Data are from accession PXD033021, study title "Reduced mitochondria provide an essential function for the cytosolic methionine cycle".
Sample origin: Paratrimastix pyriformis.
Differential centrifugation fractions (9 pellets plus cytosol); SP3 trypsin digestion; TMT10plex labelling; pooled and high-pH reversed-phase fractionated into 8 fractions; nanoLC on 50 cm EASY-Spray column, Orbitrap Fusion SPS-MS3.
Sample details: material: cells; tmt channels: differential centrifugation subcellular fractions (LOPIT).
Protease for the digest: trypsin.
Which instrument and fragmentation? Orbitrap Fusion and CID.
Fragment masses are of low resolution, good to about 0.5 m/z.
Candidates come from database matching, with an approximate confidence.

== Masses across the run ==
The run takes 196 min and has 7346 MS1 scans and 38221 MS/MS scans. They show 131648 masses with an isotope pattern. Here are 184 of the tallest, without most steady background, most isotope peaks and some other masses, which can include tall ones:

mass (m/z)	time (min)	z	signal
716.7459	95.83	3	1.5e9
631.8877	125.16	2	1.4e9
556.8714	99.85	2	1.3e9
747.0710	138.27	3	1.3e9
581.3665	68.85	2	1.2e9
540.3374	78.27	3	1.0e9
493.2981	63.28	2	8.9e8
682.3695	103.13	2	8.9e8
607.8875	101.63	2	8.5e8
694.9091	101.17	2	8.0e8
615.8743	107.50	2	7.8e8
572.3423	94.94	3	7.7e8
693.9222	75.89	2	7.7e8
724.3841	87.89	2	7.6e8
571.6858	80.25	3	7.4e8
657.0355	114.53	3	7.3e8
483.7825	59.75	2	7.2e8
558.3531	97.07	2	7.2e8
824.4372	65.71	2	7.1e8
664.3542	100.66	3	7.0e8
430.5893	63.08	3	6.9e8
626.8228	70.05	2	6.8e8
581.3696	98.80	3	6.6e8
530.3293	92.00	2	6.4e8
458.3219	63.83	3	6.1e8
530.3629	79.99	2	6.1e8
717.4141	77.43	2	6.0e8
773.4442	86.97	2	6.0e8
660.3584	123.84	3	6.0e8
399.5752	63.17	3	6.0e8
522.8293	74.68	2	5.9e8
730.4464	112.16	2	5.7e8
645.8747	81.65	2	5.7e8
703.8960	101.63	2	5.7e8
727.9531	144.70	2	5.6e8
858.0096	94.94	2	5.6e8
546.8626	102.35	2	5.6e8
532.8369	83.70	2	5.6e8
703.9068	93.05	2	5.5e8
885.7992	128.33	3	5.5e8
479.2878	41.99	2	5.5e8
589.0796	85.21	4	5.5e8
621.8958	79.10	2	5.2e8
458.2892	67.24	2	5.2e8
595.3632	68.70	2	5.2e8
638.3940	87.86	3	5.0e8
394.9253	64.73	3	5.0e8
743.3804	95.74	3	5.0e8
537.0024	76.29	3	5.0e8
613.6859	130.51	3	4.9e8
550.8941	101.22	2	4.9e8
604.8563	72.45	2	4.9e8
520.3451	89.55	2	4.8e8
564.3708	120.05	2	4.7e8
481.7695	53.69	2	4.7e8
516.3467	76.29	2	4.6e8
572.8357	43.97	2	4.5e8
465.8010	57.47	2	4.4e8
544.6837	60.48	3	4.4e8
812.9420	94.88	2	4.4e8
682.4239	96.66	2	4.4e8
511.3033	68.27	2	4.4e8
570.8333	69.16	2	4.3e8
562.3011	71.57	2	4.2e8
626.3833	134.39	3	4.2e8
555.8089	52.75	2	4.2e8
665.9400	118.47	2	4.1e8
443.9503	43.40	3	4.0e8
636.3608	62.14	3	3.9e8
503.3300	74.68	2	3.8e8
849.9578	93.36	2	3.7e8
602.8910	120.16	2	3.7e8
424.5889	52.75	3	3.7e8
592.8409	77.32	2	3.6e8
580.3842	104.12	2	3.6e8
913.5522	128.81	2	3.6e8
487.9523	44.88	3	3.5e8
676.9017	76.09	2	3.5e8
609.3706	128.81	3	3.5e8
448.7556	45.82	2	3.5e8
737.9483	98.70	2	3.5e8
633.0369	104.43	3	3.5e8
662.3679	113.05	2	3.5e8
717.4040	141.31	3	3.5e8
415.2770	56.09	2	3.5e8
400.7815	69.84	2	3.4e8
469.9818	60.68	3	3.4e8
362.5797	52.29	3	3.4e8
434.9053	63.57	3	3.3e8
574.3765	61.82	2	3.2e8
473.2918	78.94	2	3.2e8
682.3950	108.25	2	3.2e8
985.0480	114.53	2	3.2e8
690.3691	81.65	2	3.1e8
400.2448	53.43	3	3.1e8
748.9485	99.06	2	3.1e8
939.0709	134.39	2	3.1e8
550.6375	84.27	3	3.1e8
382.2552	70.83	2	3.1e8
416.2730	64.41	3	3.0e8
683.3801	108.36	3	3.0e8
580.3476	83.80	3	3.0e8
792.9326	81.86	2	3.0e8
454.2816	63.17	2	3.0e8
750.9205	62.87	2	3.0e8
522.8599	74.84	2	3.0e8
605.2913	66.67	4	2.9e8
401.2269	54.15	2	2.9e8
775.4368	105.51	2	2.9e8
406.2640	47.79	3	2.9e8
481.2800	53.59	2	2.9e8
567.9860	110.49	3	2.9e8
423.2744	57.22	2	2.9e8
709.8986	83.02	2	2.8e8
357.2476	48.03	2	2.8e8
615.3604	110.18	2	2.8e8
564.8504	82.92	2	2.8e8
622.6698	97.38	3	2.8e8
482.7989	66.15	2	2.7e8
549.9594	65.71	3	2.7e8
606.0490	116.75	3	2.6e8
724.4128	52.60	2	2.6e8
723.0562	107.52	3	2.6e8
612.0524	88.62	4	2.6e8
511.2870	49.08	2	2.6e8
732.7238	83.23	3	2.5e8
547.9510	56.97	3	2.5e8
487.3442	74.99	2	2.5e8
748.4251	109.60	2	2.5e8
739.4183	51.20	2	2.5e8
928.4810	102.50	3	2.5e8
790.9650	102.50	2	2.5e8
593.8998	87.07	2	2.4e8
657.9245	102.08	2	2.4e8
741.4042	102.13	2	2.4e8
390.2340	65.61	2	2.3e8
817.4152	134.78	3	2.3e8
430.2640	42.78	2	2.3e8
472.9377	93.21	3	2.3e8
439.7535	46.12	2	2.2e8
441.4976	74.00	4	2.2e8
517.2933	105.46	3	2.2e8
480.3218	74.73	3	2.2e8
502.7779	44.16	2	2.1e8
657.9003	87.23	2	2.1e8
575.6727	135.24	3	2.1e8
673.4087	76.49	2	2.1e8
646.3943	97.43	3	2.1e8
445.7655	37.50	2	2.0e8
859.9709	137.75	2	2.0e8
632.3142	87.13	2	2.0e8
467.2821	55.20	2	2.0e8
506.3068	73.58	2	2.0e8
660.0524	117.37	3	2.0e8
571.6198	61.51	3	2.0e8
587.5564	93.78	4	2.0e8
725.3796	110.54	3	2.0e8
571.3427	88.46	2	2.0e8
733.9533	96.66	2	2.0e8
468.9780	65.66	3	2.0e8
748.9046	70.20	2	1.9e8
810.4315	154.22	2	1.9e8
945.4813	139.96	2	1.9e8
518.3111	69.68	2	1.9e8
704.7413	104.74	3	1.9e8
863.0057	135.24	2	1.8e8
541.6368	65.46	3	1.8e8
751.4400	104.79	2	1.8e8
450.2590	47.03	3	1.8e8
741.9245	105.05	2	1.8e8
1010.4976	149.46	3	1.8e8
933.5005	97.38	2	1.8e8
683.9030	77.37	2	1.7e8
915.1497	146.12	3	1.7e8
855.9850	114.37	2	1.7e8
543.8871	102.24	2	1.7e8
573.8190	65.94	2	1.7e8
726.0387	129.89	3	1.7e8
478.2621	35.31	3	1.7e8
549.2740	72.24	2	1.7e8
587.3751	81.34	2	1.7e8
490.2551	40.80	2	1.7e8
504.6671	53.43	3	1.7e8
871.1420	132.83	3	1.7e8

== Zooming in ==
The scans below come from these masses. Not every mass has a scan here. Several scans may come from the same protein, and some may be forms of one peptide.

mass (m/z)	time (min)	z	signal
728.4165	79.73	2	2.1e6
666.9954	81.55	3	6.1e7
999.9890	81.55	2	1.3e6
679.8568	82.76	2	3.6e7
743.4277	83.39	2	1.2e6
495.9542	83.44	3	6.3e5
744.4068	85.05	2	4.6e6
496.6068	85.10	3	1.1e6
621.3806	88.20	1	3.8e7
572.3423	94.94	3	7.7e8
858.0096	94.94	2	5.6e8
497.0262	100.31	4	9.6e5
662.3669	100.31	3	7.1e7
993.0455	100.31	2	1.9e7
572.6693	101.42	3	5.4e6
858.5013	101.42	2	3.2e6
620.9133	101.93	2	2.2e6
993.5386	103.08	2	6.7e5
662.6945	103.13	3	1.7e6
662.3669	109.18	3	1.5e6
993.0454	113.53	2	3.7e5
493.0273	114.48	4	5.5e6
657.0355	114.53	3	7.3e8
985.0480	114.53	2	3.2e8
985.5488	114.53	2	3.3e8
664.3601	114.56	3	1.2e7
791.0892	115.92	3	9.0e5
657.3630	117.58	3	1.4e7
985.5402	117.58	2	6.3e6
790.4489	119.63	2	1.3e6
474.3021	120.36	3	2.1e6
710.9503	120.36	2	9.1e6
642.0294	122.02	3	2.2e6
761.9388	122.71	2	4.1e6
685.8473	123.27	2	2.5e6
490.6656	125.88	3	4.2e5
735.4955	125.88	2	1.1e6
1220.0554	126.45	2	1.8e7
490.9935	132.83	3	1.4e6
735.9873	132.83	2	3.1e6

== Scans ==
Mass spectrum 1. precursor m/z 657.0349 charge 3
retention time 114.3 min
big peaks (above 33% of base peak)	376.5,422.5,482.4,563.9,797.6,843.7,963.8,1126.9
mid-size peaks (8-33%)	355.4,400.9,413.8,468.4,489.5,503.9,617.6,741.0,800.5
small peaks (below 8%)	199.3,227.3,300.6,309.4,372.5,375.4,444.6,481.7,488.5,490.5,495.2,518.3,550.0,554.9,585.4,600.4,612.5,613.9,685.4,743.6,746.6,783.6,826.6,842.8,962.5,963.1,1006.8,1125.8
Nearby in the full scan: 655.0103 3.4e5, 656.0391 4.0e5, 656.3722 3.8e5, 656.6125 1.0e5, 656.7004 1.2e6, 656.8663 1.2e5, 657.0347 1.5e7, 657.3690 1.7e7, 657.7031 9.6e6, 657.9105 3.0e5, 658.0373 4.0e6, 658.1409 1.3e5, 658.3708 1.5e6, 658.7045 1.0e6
Plausible peptides:
1. (+229.16)-TLPAMGYYPEQIK(+229.16) [0.99]
Protein: Cobalamin synthesis protein P47K (PAPYR_6463, A0ABQ8UME8)
Marked peaks: y1+ at 376.5, y2+ at 489.5, y3+ at 617.6, y4+ at 746.6, y5+ at 843.7, y5++ at 422.5, y6+ at 1006.8, y6++ at 503.9, y8++ at 613.9, b5+ at 743.6, b6+ at 800.5, b6++ at 400.9, b7+ at 963.8, b7++ at 482.4, b8+ at 1126.9, b8++ at 563.9, b11++ at 741.0, b12++ at 797.6, y5-NH3+ at 826.6, y2+ M+1 at 490.5

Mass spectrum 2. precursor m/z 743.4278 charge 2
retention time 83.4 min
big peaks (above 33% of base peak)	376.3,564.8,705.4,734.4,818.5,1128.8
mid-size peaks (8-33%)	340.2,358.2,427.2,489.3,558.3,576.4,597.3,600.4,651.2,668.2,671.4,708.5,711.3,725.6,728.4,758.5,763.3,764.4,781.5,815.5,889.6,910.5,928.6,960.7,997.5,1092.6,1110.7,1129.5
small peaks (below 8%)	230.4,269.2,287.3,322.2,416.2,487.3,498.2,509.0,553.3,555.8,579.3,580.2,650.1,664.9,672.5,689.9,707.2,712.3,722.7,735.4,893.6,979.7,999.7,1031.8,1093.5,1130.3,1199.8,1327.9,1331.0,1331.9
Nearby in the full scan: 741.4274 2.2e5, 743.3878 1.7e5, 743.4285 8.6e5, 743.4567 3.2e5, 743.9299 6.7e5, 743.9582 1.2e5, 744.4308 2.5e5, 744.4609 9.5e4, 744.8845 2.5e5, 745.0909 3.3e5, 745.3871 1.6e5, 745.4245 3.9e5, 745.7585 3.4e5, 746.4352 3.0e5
Plausible peptides:
1. ANTAPAAAIESIK(+229.16) [0.99]
Protein: Cobalamin synthesis protein P47K (PAPYR_6463, A0ABQ8UME8)
Marked peaks: y1+ at 376.3, y2+ at 489.3, y3+ at 576.4, y4+ at 705.4, y5+ at 818.5, y6+ at 889.6, y7+ at 960.7, y9+ at 1128.8, y9++ at 564.8, y10+ at 1199.8, y10++ at 600.4, b3+ at 287.3, b4+ at 358.2, b7+ at 597.3, b9+ at 781.5, b10+ at 910.5, b11+ at 997.5, b3-H2O+ at 269.2, b4-H2O+ at 340.2, b7-H2O+ at 579.3, b9-H2O+ at 763.3, b9-NH3+ at 764.4, b12-H2O+ at 1092.6, a5+ at 427.2, a6+ at 498.2, y11++ or b8-NH3+ at 651.2, y9-H2O+ or b12+ at 1110.7, precursor-H2O++ at 734.4

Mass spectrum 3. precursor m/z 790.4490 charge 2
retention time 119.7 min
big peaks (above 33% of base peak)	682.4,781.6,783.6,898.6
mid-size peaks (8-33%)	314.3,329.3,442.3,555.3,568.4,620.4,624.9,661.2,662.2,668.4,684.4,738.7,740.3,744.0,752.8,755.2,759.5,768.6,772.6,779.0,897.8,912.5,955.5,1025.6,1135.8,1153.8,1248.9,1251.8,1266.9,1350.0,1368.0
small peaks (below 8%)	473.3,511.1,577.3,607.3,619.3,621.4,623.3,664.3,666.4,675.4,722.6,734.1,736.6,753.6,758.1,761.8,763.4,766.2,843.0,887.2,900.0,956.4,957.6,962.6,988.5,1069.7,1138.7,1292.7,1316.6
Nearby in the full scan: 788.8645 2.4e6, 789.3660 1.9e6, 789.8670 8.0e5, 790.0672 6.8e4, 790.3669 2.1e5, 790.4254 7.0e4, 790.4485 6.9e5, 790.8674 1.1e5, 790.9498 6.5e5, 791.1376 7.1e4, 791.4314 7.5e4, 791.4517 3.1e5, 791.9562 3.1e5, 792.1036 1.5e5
Plausible peptides:
1. (+229.16)-VLLIDDGPTLTHG [0.99]
Protein: Cobalamin synthesis protein P47K (PAPYR_6463, A0ABQ8UME8)
Marked peaks: y3+ at 314.3, y7+ at 682.4, y9+ at 912.5, y10+ at 1025.6, y11+ at 1138.7, y12+ at 1251.8, b1+ at 329.3, b2+ at 442.3, b3+ at 555.3, b4+ at 668.4, b5+ at 783.6, b6+ at 898.6, b7+ at 955.5, b9+ at 1153.8, b10+ at 1266.9, b11+ at 1368.0, y6-H2O+ at 607.3, y7-H2O+ at 664.3, b9-H2O+ at 1135.8, b10-H2O+ at 1248.9, b11-H2O+ at 1350.0, precursor-H2O++ at 781.6, b7+ M+1 at 956.4

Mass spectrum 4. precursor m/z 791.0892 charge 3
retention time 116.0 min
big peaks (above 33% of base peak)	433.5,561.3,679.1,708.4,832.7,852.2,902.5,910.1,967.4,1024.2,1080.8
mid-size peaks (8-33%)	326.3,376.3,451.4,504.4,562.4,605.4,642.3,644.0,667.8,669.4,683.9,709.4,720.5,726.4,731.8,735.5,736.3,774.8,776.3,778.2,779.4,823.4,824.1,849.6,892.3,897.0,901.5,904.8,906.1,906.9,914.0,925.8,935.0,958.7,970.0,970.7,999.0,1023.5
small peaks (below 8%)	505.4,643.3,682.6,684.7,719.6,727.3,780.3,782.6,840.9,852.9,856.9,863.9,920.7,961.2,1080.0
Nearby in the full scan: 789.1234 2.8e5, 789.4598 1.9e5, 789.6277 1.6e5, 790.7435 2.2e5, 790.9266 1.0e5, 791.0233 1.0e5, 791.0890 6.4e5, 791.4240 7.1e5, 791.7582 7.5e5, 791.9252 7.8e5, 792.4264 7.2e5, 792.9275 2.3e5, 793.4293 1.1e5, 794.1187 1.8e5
Plausible peptides:
1. VLLIDDGPTLTHGEMAFGAGK(+229.16) [0.99]
Protein: Cobalamin synthesis protein P47K (PAPYR_6463, A0ABQ8UME8)
Marked peaks: y1+ at 376.3, y2+ at 433.5, y3+ at 504.4, y4+ at 561.3, y5+ at 708.4, y6+ at 779.4, y11++ at 667.8, y13++ at 774.8, y15++ at 852.2, y17++ at 967.4, y18++ at 1023.5, y19++ at 1080.0, y19+++ at 720.5, b3+ at 326.3, b6+ at 669.4, b7+ at 726.4, b14++ at 731.8, b16++ at 832.7, b17++ at 906.1, b19++ at 970.0, b17-H2O++ at 897.0, b19-H2O++ at 961.2, b8+ or y14++ at 823.4, y3+ M+1 at 505.4, y4+ M+1 at 562.4, y5+ M+1 at 709.4, y6+ M+1 at 780.3

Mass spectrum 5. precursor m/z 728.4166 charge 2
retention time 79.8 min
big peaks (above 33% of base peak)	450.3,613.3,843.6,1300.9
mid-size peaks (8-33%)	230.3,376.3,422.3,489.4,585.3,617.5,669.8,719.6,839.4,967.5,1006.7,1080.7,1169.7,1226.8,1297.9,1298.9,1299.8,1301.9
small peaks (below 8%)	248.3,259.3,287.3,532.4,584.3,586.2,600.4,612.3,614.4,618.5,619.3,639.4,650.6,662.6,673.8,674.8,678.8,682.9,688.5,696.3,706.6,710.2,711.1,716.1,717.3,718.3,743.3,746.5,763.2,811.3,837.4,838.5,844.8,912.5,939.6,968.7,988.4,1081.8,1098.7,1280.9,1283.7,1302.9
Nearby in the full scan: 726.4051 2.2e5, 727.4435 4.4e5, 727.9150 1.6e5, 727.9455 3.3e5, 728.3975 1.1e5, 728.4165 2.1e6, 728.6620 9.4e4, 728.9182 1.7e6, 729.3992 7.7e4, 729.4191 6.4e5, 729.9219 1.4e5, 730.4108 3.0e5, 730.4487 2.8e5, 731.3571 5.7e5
Compared with scan 1, this peptide measures about 513.26 Da lighter. Recurring here: scan 1's y1+, y2+, y3+, y4+, y5+ and y6+. Moved by the same mass: scan 1's b6+ to 287.3 (b1+ here), b7+ to 450.3 (b2+ here), b8+ to 613.3 (b3+ here).
Plausible peptides:
1. (+229.16)-GYYPEQIK(+229.16) [0.99]
Protein: Cobalamin synthesis protein P47K (PAPYR_6463, A0ABQ8UME8)
Marked peaks: y1+ at 376.3, y2+ at 489.4, y3+ at 617.5, y4+ at 746.5, y5+ at 843.6, y6+ at 1006.7, y7+ at 1169.7, b1+ at 287.3, b2+ at 450.3, b3+ at 613.3, b5+ at 839.4, b6+ at 967.5, b7+ at 1080.7, y3-NH3+ at 600.4, a1+ at 259.3, a2+ at 422.3, a6+ at 939.6, a3+ or y7++ at 585.3, precursor-H2O++ at 719.6, b3+ M+1 at 614.4, y3+ M+1 at 618.5, b6+ M+1 at 968.7, b7+ M+1 at 1081.8

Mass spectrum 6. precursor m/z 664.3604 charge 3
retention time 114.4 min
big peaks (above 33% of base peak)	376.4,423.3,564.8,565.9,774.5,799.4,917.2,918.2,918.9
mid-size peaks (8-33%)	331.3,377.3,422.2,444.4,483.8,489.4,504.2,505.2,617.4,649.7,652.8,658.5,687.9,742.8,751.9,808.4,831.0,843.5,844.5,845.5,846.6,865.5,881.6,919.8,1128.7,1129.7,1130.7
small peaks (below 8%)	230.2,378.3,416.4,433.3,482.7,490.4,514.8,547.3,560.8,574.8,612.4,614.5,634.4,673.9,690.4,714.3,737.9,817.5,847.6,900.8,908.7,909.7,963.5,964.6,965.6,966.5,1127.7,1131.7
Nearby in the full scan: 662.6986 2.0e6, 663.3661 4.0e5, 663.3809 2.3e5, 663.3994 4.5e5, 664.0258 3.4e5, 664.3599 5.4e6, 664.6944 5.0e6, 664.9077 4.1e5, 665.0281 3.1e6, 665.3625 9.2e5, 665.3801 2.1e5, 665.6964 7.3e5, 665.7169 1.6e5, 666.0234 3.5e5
Compared with scan 1, the neutral mass is about 21.98 Da heavier. Recurring here: that scan's b7+, y1+, y2+ and y3+. Shifted by that mass, divided by the ion's charge: scan 1's b11++ to 751.9, b12++ to 808.4, y5+ to 865.5, y5++ to 433.3, y6++ to 514.8.
Plausible peptides:
1. (+229.16)-TLPAMGYYPEQIK(+229.16) plus a sodium ion in place of a proton (+21.982 Da), site not determined [0.90]
Protein: Cobalamin synthesis protein P47K (PAPYR_6463, A0ABQ8UME8)
Marked peaks: y1+ at 376.4, y2+ at 489.4, y3+ at 617.4, y5+ at 865.5, y5++ at 433.3, y6++ at 514.8, y9++ at 690.4, y11++ at 774.5, y12++ at 831.0, b1+ at 331.3, b2+ at 444.4, b7+ at 963.5, b10++ at 687.9, b11++ at 751.9, b12++ at 808.4, b11-H2O++ at 742.8, b12-H2O++ at 799.4, a2+ at 416.4, precursor-H2O+++ at 658.5

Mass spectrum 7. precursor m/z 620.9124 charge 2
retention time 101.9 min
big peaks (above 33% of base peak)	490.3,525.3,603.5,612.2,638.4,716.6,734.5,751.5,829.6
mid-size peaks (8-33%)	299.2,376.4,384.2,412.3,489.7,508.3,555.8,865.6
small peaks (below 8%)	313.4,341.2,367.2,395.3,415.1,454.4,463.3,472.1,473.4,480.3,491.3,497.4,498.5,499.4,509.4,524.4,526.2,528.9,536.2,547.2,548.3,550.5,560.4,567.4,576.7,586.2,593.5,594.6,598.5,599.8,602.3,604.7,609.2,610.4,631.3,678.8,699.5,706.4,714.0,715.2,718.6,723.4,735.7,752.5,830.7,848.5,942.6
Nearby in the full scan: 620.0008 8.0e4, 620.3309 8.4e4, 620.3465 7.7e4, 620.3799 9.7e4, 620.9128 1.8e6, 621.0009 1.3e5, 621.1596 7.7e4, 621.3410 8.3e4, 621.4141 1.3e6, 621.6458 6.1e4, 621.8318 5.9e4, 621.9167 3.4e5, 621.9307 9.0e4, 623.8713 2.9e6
Plausible peptides:
1. IANIILINK(+229.16) [0.99]
Protein: Cobalamin synthesis protein P47K (PAPYR_6463, A0ABQ8UME8)
Marked peaks: y1+ at 376.4, y2+ at 490.3, y3+ at 603.5, y4+ at 716.6, y5+ at 829.6, y6+ at 942.6, y7++ at 528.9, b3+ at 299.2, b4+ at 412.3, b5+ at 525.3, b6+ at 638.4, b7+ at 751.5, b8+ at 865.6, y2-NH3+ at 473.4, y4-NH3+ at 699.5, b4-NH3+ at 395.3, b5-NH3+ at 508.3, b7-NH3+ at 734.5, b8-NH3+ at 848.5, a4+ at 384.2, a5+ at 497.4, precursor-H2O++ at 612.2, y2+ M+1 at 491.3, b5-NH3+ M+1 at 509.4, b5+ M+1 at 526.2, b7+ M+1 at 752.5, y5+ M+1 at 830.7

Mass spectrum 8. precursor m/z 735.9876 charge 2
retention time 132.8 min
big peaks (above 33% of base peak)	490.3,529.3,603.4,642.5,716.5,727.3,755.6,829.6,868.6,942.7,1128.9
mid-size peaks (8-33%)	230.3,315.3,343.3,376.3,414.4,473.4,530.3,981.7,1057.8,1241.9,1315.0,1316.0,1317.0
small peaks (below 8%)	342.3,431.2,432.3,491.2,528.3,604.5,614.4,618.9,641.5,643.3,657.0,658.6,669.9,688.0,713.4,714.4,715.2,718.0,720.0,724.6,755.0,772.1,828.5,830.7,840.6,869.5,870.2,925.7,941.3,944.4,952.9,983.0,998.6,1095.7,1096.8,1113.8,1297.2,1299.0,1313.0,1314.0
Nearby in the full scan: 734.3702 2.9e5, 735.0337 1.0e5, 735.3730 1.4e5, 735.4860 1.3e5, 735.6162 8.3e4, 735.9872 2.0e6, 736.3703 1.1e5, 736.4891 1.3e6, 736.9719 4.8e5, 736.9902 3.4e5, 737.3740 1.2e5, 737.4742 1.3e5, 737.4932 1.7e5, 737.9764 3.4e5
Relative to scan 7, the neutral mass is about 230.15 Da heavier. Recurring here: scan 7's y1+, y2+, y3+, y4+, y5+ and y6+. Shifted by that mass: that scan's b3+ to 529.3, b4+ to 642.5, b5+ to 755.6, b6+ to 868.6, b7+ to 981.7.
Plausible peptides:
1. (+229.16)-IAN(+0.98)IILINK(+229.16) [0.99]
Protein: Cobalamin synthesis protein P47K (PAPYR_6463, A0ABQ8UME8)
Marked peaks: y1+ at 376.3, y2+ at 490.3, y3+ at 603.4, y4+ at 716.5, y5+ at 829.6, y6+ at 942.7, y7+ at 1057.8, y8+ at 1128.9, b1+ at 343.3, b2+ at 414.4, b3+ at 529.3, b4+ at 642.5, b5+ at 755.6, b6+ at 868.6, b7+ at 981.7, b8+ at 1095.7, y2-NH3+ at 473.4, y6-NH3+ at 925.7, a1+ at 315.3, a4+ at 614.4, a6+ at 840.6, precursor-H2O++ at 727.3, y2+ M+1 at 491.2, b3+ M+1 at 530.3, y3+ M+1 at 604.5, b4+ M+1 at 643.3, y5+ M+1 at 830.7, b6+ M+1 at 869.5, b8+ M+1 at 1096.8

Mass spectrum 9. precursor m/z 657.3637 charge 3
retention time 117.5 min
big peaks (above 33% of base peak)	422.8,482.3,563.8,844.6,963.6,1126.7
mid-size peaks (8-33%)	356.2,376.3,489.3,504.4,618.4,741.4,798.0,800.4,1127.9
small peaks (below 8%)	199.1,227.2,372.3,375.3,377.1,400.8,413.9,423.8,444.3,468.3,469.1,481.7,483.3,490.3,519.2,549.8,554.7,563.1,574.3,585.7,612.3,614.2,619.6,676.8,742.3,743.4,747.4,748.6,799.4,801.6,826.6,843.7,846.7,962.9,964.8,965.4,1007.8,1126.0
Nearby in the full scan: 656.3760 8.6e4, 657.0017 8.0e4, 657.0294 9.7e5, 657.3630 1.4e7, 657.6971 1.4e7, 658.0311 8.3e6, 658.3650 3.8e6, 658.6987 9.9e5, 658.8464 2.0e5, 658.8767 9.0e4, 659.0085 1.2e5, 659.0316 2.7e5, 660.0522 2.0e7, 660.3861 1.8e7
Against scan 1, this peptide measures about 0.99 Da heavier. The peaks in common include that scan's b8++, b11++, b12++, y1+, y2+, y5++, y6++ and y8++.
Plausible peptides:
1. (+229.16)-TLPAMGYYPEQ(+0.98)IK(+229.16) [0.99]
Protein: Cobalamin synthesis protein P47K (PAPYR_6463, A0ABQ8UME8)
Marked peaks: y1+ at 376.3, y2+ at 489.3, y3+ at 618.4, y4+ at 747.4, y5+ at 844.6, y5++ at 422.8, y6+ at 1007.8, y6++ at 504.4, y7++ at 585.7, y8++ at 614.2, b5+ at 743.4, b6+ at 800.4, b6++ at 400.8, b7+ at 963.6, b7++ at 482.3, b8+ at 1126.7, b8++ at 563.8, b11++ at 741.4, b12++ at 798.0, y5-H2O+ at 826.6, y1+ M+1 at 377.1, y2+ M+1 at 490.3, y3+ M+1 at 619.6, y4+ M+1 at 748.6, b6+ M+1 at 801.6, b7+ M+1 at 964.8, b8+ M+1 at 1127.9

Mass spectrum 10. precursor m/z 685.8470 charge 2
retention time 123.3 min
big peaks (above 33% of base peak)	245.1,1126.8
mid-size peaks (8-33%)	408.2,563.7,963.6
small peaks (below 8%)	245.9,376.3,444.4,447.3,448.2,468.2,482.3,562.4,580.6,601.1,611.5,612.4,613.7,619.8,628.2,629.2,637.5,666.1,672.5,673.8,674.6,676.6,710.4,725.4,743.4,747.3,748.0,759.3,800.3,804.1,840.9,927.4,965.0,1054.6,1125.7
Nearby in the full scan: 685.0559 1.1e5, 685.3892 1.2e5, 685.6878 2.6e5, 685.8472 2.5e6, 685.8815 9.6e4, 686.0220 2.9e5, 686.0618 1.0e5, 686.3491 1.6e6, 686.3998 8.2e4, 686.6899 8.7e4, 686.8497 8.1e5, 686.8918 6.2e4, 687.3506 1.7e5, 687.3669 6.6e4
Relative to scan 1, this peptide measures about 598.40 Da lighter. The peaks in common include scan 1's b5+, b6+, b7+ and b8+. Moved by the same mass: scan 1's y5+ to 245.1 (y2+ here), y6+ to 408.2 (y3+ here).
Plausible peptides:
1. (+229.16)-TLPAMGYYPE [0.99]
Protein: Cobalamin synthesis protein P47K (PAPYR_6463, A0ABQ8UME8)
Marked peaks: y2+ at 245.1, y3+ at 408.2, y5+ at 628.2, y6+ at 759.3, b4+ at 612.4, b5+ at 743.4, b6+ at 800.3, b7+ at 963.6, b8+ at 1126.8, y5+ M+1 at 629.2

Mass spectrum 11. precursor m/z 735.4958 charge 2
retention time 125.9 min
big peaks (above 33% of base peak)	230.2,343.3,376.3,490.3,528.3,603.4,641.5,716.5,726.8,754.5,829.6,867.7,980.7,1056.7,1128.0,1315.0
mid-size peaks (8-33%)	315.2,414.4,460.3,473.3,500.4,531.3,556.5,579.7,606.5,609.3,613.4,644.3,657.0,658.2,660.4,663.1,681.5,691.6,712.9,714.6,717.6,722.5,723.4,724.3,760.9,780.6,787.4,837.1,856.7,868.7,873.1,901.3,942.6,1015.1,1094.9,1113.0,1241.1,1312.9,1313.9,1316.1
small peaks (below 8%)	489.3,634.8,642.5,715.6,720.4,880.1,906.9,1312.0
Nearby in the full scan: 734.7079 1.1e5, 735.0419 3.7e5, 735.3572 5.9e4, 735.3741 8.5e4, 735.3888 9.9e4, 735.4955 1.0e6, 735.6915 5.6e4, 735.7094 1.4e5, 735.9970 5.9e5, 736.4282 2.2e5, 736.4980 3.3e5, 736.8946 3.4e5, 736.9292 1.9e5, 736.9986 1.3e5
Against scan 7, the neutral mass is about 229.17 Da heavier. Recurring here: that scan's y1+, y2+, y3+, y4+, y5+ and y6+. Moved by the same mass: that scan's b3+ to 528.3, b4+ to 641.5, b5+ to 754.5, b6+ to 867.7, b7+ to 980.7.
Plausible peptides:
1. (+229.16)-IANIILINK(+229.16) [0.99]
Protein: Cobalamin synthesis protein P47K (PAPYR_6463, A0ABQ8UME8)
Marked peaks: y1+ at 376.3, y2+ at 490.3, y3+ at 603.4, y4+ at 716.5, y5+ at 829.6, y6+ at 942.6, y7+ at 1056.7, b1+ at 343.3, b2+ at 414.4, b3+ at 528.3, b4+ at 641.5, b5+ at 754.5, b6+ at 867.7, b7+ at 980.7, y2-NH3+ at 473.3, a1+ at 315.2, a3+ at 500.4, a4+ at 613.4, precursor-H2O++ at 726.8, b4+ M+1 at 642.5, y4+ M+1 at 717.6, b6+ M+1 at 868.7

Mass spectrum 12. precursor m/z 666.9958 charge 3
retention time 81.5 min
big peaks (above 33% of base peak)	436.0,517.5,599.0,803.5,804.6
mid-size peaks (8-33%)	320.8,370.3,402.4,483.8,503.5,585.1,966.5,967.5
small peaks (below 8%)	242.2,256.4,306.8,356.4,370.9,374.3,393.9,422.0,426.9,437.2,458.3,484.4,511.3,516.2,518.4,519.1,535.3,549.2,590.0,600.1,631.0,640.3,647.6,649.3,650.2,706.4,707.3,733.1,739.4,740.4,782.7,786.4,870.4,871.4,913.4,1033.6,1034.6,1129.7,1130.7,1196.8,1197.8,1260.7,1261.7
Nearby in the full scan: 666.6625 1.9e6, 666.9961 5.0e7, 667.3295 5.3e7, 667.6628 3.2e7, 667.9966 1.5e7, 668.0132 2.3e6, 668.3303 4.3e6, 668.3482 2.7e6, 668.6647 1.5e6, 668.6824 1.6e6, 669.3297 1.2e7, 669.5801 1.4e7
Plausible peptides:
1. (+229.16)-SGHEVMYYPGNVNFR [0.99]
Protein: Cobalamin synthesis protein P47K (PAPYR_6463, A0ABQ8UME8)
Marked peaks: y5+ at 649.3, y6+ at 706.4, y7+ at 803.5, y7++ at 402.4, y8+ at 966.5, y8++ at 483.8, y9+ at 1129.7, y10+ at 1260.7, b2+ at 374.3, b3+ at 511.3, b3++ at 256.4, b4+ at 640.3, b4++ at 320.8, b5+ at 739.4, b5++ at 370.3, b6+ at 870.4, b6++ at 436.0, b7+ at 1033.6, b7++ at 517.5, b8++ at 599.0, b9++ at 647.6, y6+ M+1 at 707.3, b5+ M+1 at 740.4, y7+ M+1 at 804.6, b6+ M+1 at 871.4, y8+ M+1 at 967.5, b7+ M+1 at 1034.6

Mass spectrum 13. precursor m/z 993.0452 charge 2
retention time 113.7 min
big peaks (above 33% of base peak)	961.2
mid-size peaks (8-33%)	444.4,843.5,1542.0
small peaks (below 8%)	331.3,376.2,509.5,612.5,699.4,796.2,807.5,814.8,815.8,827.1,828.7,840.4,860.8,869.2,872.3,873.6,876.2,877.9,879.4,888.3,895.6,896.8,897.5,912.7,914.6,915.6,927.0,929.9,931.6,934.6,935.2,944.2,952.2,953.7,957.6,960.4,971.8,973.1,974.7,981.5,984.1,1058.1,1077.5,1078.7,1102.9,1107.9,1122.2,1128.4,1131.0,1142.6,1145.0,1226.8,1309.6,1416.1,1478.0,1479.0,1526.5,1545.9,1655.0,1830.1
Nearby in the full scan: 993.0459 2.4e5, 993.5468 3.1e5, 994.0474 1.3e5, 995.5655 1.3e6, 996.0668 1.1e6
Relative to scan 1, the neutral mass is about 15.99 Da heavier. The peaks in common include that scan's y1+ and y5+. Moved by the same mass: scan 1's b8+ to 1142.6.
Plausible peptides:
1. (+229.16)-TLPAM(+15.99)GYYPEQIK(+229.16) [0.99]
Protein: Cobalamin synthesis protein P47K (PAPYR_6463, A0ABQ8UME8)
Marked peaks: y1+ at 376.2, y5+ at 843.5, y11+ at 1542.0, b2+ at 444.4, b8+ at 1142.6, precursor-H2O++ at 984.1

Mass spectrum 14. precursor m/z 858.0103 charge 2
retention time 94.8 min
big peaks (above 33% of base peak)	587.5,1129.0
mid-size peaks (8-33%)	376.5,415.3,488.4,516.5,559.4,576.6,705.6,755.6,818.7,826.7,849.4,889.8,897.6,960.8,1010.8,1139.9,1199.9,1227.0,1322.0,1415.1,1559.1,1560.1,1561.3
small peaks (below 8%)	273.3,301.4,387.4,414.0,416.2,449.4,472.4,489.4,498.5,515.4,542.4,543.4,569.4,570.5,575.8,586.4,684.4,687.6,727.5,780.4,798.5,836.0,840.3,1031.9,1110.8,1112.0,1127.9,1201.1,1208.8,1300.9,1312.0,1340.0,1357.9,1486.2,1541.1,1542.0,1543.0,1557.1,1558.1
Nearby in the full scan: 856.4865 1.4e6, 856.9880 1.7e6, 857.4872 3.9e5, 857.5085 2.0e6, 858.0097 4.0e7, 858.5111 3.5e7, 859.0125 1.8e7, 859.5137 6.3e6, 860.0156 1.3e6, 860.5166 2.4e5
Relative to scan 2, the neutral mass is about 229.16 Da heavier. Recurring here: scan 2's y1+, y3+, y4+, y5+, y6+, y7+, y9+ and y10+. Moved by the same mass: that scan's b3+ to 516.5, b4+ to 587.5, b7+ to 826.7, b9+ to 1010.8, b10+ to 1139.9.
Plausible peptides:
1. (+229.16)-ANTAPAAAIESIK(+229.16) [0.99]
Protein: Cobalamin synthesis protein P47K (PAPYR_6463, A0ABQ8UME8)
Marked peaks: y1+ at 376.5, y3+ at 576.6, y4+ at 705.6, y5+ at 818.7, y6+ at 889.8, y7+ at 960.8, y8+ at 1031.9, y9+ at 1129.0, y10+ at 1199.9, y11+ at 1300.9, y12+ at 1415.1, b1+ at 301.4, b2+ at 415.3, b3+ at 516.5, b4+ at 587.5, b6+ at 755.6, b7+ at 826.7, b8+ at 897.6, b9+ at 1010.8, b10+ at 1139.9, b11+ at 1227.0, b12+ at 1340.0, y4-H2O+ at 687.6, y9-H2O+ at 1110.8, b3-H2O+ at 498.5, b4-H2O+ at 569.4, b11-H2O+ at 1208.8, b12-H2O+ at 1322.0, a1+ at 273.3, a3+ at 488.4, precursor-H2O++ at 849.4, b2+ M+1 at 416.2, y9-H2O+ M+1 at 1112.0

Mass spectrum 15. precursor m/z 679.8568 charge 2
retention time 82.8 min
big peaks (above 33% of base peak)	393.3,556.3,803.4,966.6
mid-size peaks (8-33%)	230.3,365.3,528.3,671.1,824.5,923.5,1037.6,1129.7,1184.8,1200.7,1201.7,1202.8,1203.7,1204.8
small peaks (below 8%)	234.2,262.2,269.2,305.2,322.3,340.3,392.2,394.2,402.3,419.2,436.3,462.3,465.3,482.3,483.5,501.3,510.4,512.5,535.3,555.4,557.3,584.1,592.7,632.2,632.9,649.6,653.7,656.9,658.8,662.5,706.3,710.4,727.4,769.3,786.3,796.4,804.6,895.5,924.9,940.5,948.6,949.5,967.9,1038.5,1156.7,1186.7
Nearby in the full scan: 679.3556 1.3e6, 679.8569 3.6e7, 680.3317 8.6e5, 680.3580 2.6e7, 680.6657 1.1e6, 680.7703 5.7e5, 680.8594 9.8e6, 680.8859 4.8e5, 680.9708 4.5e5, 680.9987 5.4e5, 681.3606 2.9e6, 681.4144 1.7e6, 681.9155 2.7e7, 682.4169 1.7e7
Against scan 12, this peptide measures about 640.27 Da lighter. Recurring here: scan 12's y6+, y7+, y7++ and y8+. Moved by the same mass: scan 12's b7+ to 393.3 (b1+ here).
Plausible peptides:
1. (+229.16)-YYPGNVNFR [0.99]
Protein: Cobalamin synthesis protein P47K (PAPYR_6463, A0ABQ8UME8)
Marked peaks: y2+ at 322.3, y3+ at 436.3, y4+ at 535.3, y6+ at 706.3, y7+ at 803.4, y7++ at 402.3, y8+ at 966.6, b1+ at 393.3, b2+ at 556.3, b4+ at 710.4, b5+ at 824.5, b6+ at 923.5, b7+ at 1037.6, y2-NH3+ at 305.2, y3-NH3+ at 419.2, y8-H2O+ at 948.6, y8-NH3+ at 949.5, a1+ at 365.3, a2+ at 528.3, a5+ at 796.4, a6+ at 895.5, a8+ at 1156.7, precursor-H2O++ at 671.1, b1+ M+1 at 394.2, b2+ M+1 at 557.3, b7+ M+1 at 1038.5

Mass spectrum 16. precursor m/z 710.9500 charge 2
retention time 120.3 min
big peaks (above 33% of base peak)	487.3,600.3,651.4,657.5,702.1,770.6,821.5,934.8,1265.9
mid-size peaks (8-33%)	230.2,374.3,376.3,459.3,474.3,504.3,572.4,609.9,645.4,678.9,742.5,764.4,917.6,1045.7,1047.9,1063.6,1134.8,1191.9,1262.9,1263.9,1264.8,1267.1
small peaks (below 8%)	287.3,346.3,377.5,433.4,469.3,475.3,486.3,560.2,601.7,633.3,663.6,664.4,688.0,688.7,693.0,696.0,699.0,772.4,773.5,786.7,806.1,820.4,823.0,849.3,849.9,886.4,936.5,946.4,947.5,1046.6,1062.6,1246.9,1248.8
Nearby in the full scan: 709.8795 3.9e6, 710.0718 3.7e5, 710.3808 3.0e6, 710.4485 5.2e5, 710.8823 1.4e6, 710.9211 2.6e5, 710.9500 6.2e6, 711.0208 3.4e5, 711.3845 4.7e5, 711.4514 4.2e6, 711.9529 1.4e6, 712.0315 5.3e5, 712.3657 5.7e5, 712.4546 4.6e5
Plausible peptides:
1. (+229.16)-GSLIGIFQK(+229.16) [0.99]
Protein: Cobalamin synthesis protein P47K (PAPYR_6463, A0ABQ8UME8)
Marked peaks: y1+ at 376.3, y2+ at 504.3, y3+ at 651.4, y5+ at 821.5, y6+ at 934.8, y7+ at 1047.9, y8+ at 1134.8, b1+ at 287.3, b2+ at 374.3, b3+ at 487.3, b4+ at 600.3, b5+ at 657.5, b6+ at 770.6, b7+ at 917.6, b8+ at 1045.7, y2-H2O+ at 486.3, b3-H2O+ at 469.3, a2+ at 346.3, a3+ at 459.3, a4+ at 572.4, a6+ at 742.5, precursor-H2O++ at 702.1, y1+ M+1 at 377.5, b8+ M+1 at 1046.6

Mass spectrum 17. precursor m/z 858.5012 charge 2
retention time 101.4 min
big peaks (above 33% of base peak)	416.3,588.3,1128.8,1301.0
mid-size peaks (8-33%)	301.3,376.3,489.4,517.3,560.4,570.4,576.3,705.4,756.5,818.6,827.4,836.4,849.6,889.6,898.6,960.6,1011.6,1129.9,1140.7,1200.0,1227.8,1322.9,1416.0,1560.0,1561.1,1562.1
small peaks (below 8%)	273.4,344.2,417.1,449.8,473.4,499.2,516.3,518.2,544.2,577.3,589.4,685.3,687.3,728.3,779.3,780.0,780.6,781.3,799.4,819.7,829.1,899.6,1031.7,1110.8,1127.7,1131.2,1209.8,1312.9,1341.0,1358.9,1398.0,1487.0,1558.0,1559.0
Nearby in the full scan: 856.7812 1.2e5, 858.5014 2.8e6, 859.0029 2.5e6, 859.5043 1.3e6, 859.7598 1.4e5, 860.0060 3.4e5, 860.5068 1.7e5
Against scan 14, the neutral mass is about 0.98 Da heavier. The peaks in common include scan 14's y3+, y4+, y5+, y6+, y7+, y8+, y9+ and y11+.
Plausible peptides:
1. (+229.16)-AN(+0.98)TAPAAAIESIK(+229.16) [0.99]
Protein: Cobalamin synthesis protein P47K (PAPYR_6463, A0ABQ8UME8)
Marked peaks: y1+ at 376.3, y2+ at 489.4, y3+ at 576.3, y4+ at 705.4, y5+ at 818.6, y6+ at 889.6, y7+ at 960.6, y8+ at 1031.7, y9+ at 1128.8, y11+ at 1301.0, y12+ at 1416.0, b1+ at 301.3, b2+ at 416.3, b3+ at 517.3, b4+ at 588.3, b5+ at 685.3, b6+ at 756.5, b7+ at 827.4, b8+ at 898.6, b9+ at 1011.6, b10+ at 1140.7, b11+ at 1227.8, b12+ at 1341.0, y9-H2O+ at 1110.8, b3-H2O+ at 499.2, b4-H2O+ at 570.4, b11-H2O+ at 1209.8, b12-H2O+ at 1322.9, a1+ at 273.4, a4+ at 560.4, precursor-H2O++ at 849.6, b2+ M+1 at 417.1, b3+ M+1 at 518.2, y3+ M+1 at 577.3, b4+ M+1 at 589.4, y5+ M+1 at 819.7, b8+ M+1 at 899.6, y9+ M+1 at 1129.9

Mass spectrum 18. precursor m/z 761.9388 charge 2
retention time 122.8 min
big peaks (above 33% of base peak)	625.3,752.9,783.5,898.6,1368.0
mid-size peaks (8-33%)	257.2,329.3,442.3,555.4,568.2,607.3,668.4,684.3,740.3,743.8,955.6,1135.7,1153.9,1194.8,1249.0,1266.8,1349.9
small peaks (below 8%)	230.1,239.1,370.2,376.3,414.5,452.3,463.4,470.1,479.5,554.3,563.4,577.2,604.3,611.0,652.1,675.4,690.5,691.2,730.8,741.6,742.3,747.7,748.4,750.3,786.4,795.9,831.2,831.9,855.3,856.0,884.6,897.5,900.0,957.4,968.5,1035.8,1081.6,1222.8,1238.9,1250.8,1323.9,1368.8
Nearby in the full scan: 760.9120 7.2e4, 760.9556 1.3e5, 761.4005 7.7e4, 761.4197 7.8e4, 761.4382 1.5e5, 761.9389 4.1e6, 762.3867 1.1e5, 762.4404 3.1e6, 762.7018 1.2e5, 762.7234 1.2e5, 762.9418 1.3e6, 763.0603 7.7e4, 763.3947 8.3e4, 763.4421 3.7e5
Compared with scan 3, the neutral mass is about 57.02 Da lighter. Recurring here: that scan's b3+, b4+, b5+, b6+, b7+, b9+, b10+ and b11+. Shifted by that mass: that scan's y3+ to 257.2 (y2+ here), y7+ to 625.3 (y6+ here), y9+ to 855.3 (y8+ here), y10+ to 968.5 (y9+ here), y11+ to 1081.6 (y10+ here).
Plausible peptides:
1. (+229.16)-VLLIDDGPTLTH [0.99]
Protein: Cobalamin synthesis protein P47K (PAPYR_6463, A0ABQ8UME8)
Marked peaks: y2+ at 257.2, y3+ at 370.2, y5+ at 568.2, y6+ at 625.3, y7+ at 740.3, y8+ at 855.3, y9+ at 968.5, y10+ at 1081.6, y11+ at 1194.8, b1+ at 329.3, b2+ at 442.3, b3+ at 555.4, b4+ at 668.4, b5+ at 783.5, b6+ at 898.6, b7+ at 955.6, b9+ at 1153.9, b10+ at 1266.8, b11+ at 1368.0, y2-H2O+ at 239.1, y6-H2O+ at 607.3, b9-H2O+ at 1135.7, b11-H2O+ at 1349.9, a2+ at 414.5, precursor-H2O++ at 752.9, b11+ M+1 at 1368.8

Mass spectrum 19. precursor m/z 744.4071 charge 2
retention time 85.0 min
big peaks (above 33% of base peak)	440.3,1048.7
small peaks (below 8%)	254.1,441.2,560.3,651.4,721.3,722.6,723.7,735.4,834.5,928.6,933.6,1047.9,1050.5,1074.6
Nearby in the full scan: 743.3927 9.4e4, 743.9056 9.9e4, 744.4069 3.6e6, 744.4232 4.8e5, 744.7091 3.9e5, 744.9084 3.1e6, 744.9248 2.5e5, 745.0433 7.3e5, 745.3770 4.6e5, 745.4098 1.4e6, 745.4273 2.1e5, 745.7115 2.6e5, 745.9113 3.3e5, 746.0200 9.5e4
Plausible peptides:
1. (+229.16)-YGAAEIVDPRPA [0.90]
Protein: Cobalamin synthesis protein P47K (PAPYR_6463, A0ABQ8UME8)
Marked peaks: y4+ at 440.3, b6+ at 834.5, b7+ at 933.6, b8+ at 1048.7, y4+ M+1 at 441.2

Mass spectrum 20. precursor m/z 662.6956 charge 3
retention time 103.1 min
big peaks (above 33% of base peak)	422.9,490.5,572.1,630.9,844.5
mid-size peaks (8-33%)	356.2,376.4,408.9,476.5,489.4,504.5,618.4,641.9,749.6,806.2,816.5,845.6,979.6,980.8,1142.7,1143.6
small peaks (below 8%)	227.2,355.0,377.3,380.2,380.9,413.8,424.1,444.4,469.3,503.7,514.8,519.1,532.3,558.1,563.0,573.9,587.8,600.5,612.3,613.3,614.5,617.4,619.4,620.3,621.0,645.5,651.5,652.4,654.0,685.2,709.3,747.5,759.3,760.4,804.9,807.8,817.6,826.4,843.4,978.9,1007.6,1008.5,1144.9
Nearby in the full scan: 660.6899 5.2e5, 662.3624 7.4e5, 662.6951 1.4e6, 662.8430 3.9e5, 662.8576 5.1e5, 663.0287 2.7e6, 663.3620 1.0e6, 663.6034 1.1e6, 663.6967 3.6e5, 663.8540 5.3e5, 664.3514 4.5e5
Against scan 13, this peptide measures about 0.99 Da heavier. Shared peaks include scan 13's b2+, b8+ and y1+.
Plausible peptides:
1. (+229.16)-TLPAM(+15.99)GYYPEQ(+0.98)IK(+229.16) [0.95]
Protein: Cobalamin synthesis protein P47K (PAPYR_6463, A0ABQ8UME8)
Marked peaks: y1+ at 376.4, y2+ at 489.4, y3+ at 618.4, y4+ at 747.5, y5+ at 844.5, y5++ at 422.9, y6+ at 1007.6, y6++ at 504.5, y8++ at 614.5, b2+ at 444.4, b6+ at 816.5, b6++ at 408.9, b7+ at 979.6, b7++ at 490.5, b8+ at 1142.7, b8++ at 572.1, b11++ at 749.6, b12++ at 806.2, b8-H2O++ at 563.0, y1+ M+1 at 377.3, y3+ M+1 at 619.4, b6+ M+1 at 817.6, y5+ M+1 at 845.6, y6+ M+1 at 1008.5

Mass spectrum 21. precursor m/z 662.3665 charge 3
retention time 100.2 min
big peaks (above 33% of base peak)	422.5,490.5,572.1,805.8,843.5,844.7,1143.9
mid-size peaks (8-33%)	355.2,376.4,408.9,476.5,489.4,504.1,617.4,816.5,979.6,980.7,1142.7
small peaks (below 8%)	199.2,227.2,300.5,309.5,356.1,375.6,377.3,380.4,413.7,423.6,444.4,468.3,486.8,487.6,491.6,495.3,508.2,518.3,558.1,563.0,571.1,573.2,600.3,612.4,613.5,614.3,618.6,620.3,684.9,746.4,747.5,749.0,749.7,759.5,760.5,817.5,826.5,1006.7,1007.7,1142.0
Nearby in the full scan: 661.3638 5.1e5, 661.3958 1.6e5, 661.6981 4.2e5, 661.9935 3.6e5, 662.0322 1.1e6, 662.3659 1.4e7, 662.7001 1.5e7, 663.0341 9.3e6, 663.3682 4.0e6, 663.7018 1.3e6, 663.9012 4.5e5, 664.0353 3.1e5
Same neutral mass as scan 13, at another charge, but 14 min earlier. Shared peaks include that scan's b2+, b8+, y1+ and y5+.
Plausible peptides:
1. (+229.16)-TLPAM(+15.99)GYYPEQIK(+229.16) [0.99]
Protein: Cobalamin synthesis protein P47K (PAPYR_6463, A0ABQ8UME8)
Marked peaks: y1+ at 376.4, y2+ at 489.4, y3+ at 617.4, y4+ at 746.4, y5+ at 843.5, y5++ at 422.5, y6+ at 1006.7, y6++ at 504.1, b2+ at 444.4, b4+ at 612.4, b5+ at 759.5, b6+ at 816.5, b6++ at 408.9, b7+ at 979.6, b7++ at 490.5, b8+ at 1142.7, b8++ at 572.1, b11++ at 749.0, b12++ at 805.8, b8-H2O++ at 563.0, y1+ M+1 at 377.3, b4+ M+1 at 613.5, y3+ M+1 at 618.6, y4+ M+1 at 747.5, b5+ M+1 at 760.5, b6+ M+1 at 817.5, y5+ M+1 at 844.7, b7+ M+1 at 980.7, y6+ M+1 at 1007.7

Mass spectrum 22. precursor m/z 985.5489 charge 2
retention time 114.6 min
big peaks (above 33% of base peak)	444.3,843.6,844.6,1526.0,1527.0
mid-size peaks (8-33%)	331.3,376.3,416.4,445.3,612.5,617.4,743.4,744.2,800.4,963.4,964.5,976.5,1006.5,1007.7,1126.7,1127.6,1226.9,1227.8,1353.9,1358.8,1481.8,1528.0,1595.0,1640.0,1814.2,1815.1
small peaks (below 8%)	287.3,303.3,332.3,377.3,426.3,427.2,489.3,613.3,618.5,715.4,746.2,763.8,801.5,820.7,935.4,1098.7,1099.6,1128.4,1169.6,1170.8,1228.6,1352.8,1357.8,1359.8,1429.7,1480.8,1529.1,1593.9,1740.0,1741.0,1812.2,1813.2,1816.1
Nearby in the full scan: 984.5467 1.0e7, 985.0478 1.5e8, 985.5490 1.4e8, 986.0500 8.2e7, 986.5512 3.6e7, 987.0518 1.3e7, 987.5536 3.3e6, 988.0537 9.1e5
Plausible peptides:
1. (+229.16)-TLPAMGYYPEQIK(+229.16) with an M+1 precursor [0.99]
Protein: Cobalamin synthesis protein P47K (PAPYR_6463, A0ABQ8UME8)
Marked peaks: y1+ at 376.3, y2+ at 489.3, y3+ at 617.4, y5+ at 843.6, y6+ at 1006.5, y7+ at 1169.6, y8+ at 1226.9, y9+ at 1357.8, y11+ at 1526.0, b1+ at 331.3, b2+ at 444.3, b4+ at 612.5, b5+ at 743.4, b6+ at 800.4, b7+ at 963.4, b8+ at 1126.7, b10+ at 1352.8, b11+ at 1480.8, b12+ at 1593.9, b2-H2O+ at 426.3, a1+ at 303.3, a2+ at 416.4, a5+ at 715.4, a8+ at 1098.7, y1+ M+1 at 377.3, b2+ M+1 at 445.3, b4+ M+1 at 613.3, y3+ M+1 at 618.5, b6+ M+1 at 801.5, y5+ M+1 at 844.6, b7+ M+1 at 964.5

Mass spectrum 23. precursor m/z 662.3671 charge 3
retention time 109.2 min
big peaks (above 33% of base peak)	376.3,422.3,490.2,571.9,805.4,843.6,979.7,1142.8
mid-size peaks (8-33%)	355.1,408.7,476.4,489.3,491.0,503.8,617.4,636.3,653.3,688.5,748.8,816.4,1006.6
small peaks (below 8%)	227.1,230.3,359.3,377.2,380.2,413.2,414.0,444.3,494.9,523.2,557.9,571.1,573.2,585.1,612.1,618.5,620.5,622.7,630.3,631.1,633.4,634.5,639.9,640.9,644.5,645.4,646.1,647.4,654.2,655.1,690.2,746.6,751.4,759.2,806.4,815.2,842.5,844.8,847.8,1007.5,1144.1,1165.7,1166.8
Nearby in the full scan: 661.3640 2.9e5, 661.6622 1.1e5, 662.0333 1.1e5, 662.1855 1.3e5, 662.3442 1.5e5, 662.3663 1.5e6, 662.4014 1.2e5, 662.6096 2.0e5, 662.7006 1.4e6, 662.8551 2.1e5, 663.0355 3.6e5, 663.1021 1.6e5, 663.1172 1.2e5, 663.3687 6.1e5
The same precursor as scan 21, but 9 min later. Shared peaks include that scan's y1+, y2+, y3+, y4+, y5+, y5++, y6+ and y6++.
Plausible peptides:
1. (+229.16)-TLPAM(+15.99)GYYPEQIK(+229.16) [0.99]
Protein: Cobalamin synthesis protein P47K (PAPYR_6463, A0ABQ8UME8)
Marked peaks: y1+ at 376.3, y2+ at 489.3, y3+ at 617.4, y4+ at 746.6, y5+ at 843.6, y5++ at 422.3, y6+ at 1006.6, y6++ at 503.8, b2+ at 444.3, b6+ at 816.4, b6++ at 408.7, b7+ at 979.7, b7++ at 490.2, b8+ at 1142.8, b8++ at 571.9, b9++ at 620.5, b11++ at 748.8, b12++ at 805.4, y1+ M+1 at 377.2, y3+ M+1 at 618.5, y6+ M+1 at 1007.5

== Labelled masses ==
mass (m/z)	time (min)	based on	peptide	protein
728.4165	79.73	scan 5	(+229.16)-GYYPEQIK(+229.16)	Cobalamin synthesis protein P47K (A0ABQ8UME8)
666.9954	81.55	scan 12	(+229.16)-SGHEVMYYPGNVNFR	Cobalamin synthesis protein P47K (A0ABQ8UME8)
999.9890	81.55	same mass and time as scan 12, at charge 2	(+229.16)-SGHEVMYYPGNVNFR	Cobalamin synthesis protein P47K (A0ABQ8UME8)
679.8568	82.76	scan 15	(+229.16)-YYPGNVNFR	Cobalamin synthesis protein P47K (A0ABQ8UME8)
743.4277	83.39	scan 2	ANTAPAAAIESIK(+229.16)	Cobalamin synthesis protein P47K (A0ABQ8UME8)
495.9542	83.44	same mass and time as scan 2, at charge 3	ANTAPAAAIESIK(+229.16)	Cobalamin synthesis protein P47K (A0ABQ8UME8)
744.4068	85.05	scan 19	(+229.16)-YGAAEIVDPRPA	Cobalamin synthesis protein P47K (A0ABQ8UME8)
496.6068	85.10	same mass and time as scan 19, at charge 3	(+229.16)-YGAAEIVDPRPA	Cobalamin synthesis protein P47K (A0ABQ8UME8)
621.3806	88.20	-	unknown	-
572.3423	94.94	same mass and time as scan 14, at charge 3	(+229.16)-ANTAPAAAIESIK(+229.16)	Cobalamin synthesis protein P47K (A0ABQ8UME8)
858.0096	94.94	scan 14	(+229.16)-ANTAPAAAIESIK(+229.16)	Cobalamin synthesis protein P47K (A0ABQ8UME8)
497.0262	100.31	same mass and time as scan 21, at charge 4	(+229.16)-TLPAM(+15.99)GYYPEQIK(+229.16)	Cobalamin synthesis protein P47K (A0ABQ8UME8)
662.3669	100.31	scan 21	(+229.16)-TLPAM(+15.99)GYYPEQIK(+229.16)	Cobalamin synthesis protein P47K (A0ABQ8UME8)
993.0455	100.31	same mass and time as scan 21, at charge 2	(+229.16)-TLPAM(+15.99)GYYPEQIK(+229.16)	Cobalamin synthesis protein P47K (A0ABQ8UME8)
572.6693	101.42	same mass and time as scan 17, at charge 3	(+229.16)-AN(+0.98)TAPAAAIESIK(+229.16)	Cobalamin synthesis protein P47K (A0ABQ8UME8)
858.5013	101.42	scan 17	(+229.16)-AN(+0.98)TAPAAAIESIK(+229.16)	Cobalamin synthesis protein P47K (A0ABQ8UME8)
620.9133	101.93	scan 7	IANIILINK(+229.16)	Cobalamin synthesis protein P47K (A0ABQ8UME8)
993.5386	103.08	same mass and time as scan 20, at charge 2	(+229.16)-TLPAM(+15.99)GYYPEQ(+0.98)IK(+229.16)	Cobalamin synthesis protein P47K (A0ABQ8UME8)
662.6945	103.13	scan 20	(+229.16)-TLPAM(+15.99)GYYPEQ(+0.98)IK(+229.16)	Cobalamin synthesis protein P47K (A0ABQ8UME8)
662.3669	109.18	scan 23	(+229.16)-TLPAM(+15.99)GYYPEQIK(+229.16)	Cobalamin synthesis protein P47K (A0ABQ8UME8)
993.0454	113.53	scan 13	(+229.16)-TLPAM(+15.99)GYYPEQIK(+229.16)	Cobalamin synthesis protein P47K (A0ABQ8UME8)
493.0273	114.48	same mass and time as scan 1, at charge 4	(+229.16)-TLPAMGYYPEQIK(+229.16)	Cobalamin synthesis protein P47K (A0ABQ8UME8)
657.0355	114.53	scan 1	(+229.16)-TLPAMGYYPEQIK(+229.16)	Cobalamin synthesis protein P47K (A0ABQ8UME8)
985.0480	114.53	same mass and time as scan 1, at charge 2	(+229.16)-TLPAMGYYPEQIK(+229.16)	Cobalamin synthesis protein P47K (A0ABQ8UME8)
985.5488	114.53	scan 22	(+229.16)-TLPAMGYYPEQIK(+229.16) with an M+1 precursor	Cobalamin synthesis protein P47K (A0ABQ8UME8)
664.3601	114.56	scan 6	(+229.16)-TLPAMGYYPEQIK(+229.16) with a sodium ion in place of a proton (+21.982 Da); the site is not settled	Cobalamin synthesis protein P47K (A0ABQ8UME8)
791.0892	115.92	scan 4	VLLIDDGPTLTHGEMAFGAGK(+229.16)	Cobalamin synthesis protein P47K (A0ABQ8UME8)
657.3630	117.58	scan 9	(+229.16)-TLPAMGYYPEQ(+0.98)IK(+229.16)	Cobalamin synthesis protein P47K (A0ABQ8UME8)
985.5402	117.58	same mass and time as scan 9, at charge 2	(+229.16)-TLPAMGYYPEQ(+0.98)IK(+229.16)	Cobalamin synthesis protein P47K (A0ABQ8UME8)
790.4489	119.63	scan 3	(+229.16)-VLLIDDGPTLTHG	Cobalamin synthesis protein P47K (A0ABQ8UME8)
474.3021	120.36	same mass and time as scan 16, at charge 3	(+229.16)-GSLIGIFQK(+229.16)	Cobalamin synthesis protein P47K (A0ABQ8UME8)
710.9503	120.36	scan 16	(+229.16)-GSLIGIFQK(+229.16)	Cobalamin synthesis protein P47K (A0ABQ8UME8)
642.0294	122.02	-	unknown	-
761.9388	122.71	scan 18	(+229.16)-VLLIDDGPTLTH	Cobalamin synthesis protein P47K (A0ABQ8UME8)
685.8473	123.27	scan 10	(+229.16)-TLPAMGYYPE	Cobalamin synthesis protein P47K (A0ABQ8UME8)
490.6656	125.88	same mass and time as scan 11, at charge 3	(+229.16)-IANIILINK(+229.16)	Cobalamin synthesis protein P47K (A0ABQ8UME8)
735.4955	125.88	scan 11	(+229.16)-IANIILINK(+229.16)	Cobalamin synthesis protein P47K (A0ABQ8UME8)
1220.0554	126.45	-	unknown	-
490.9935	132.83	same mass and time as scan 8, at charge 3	(+229.16)-IAN(+0.98)IILINK(+229.16)	Cobalamin synthesis protein P47K (A0ABQ8UME8)
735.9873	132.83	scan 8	(+229.16)-IAN(+0.98)IILINK(+229.16)	Cobalamin synthesis protein P47K (A0ABQ8UME8)

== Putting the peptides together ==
- Scans 1, 2, 3, 4, 5, 6, 7, 8, 9, 10, 11, 12, 13, 14, 15, 16, 17, 18, 19, 20, 21, 22 and 23: 12 peptides of Cobalamin synthesis protein P47K (PAPYR_6463, A0ABQ8UME8). These scans cover residues 808-844, 876-896, 902-913, 916-924 and 931-943 of its 1007 residues.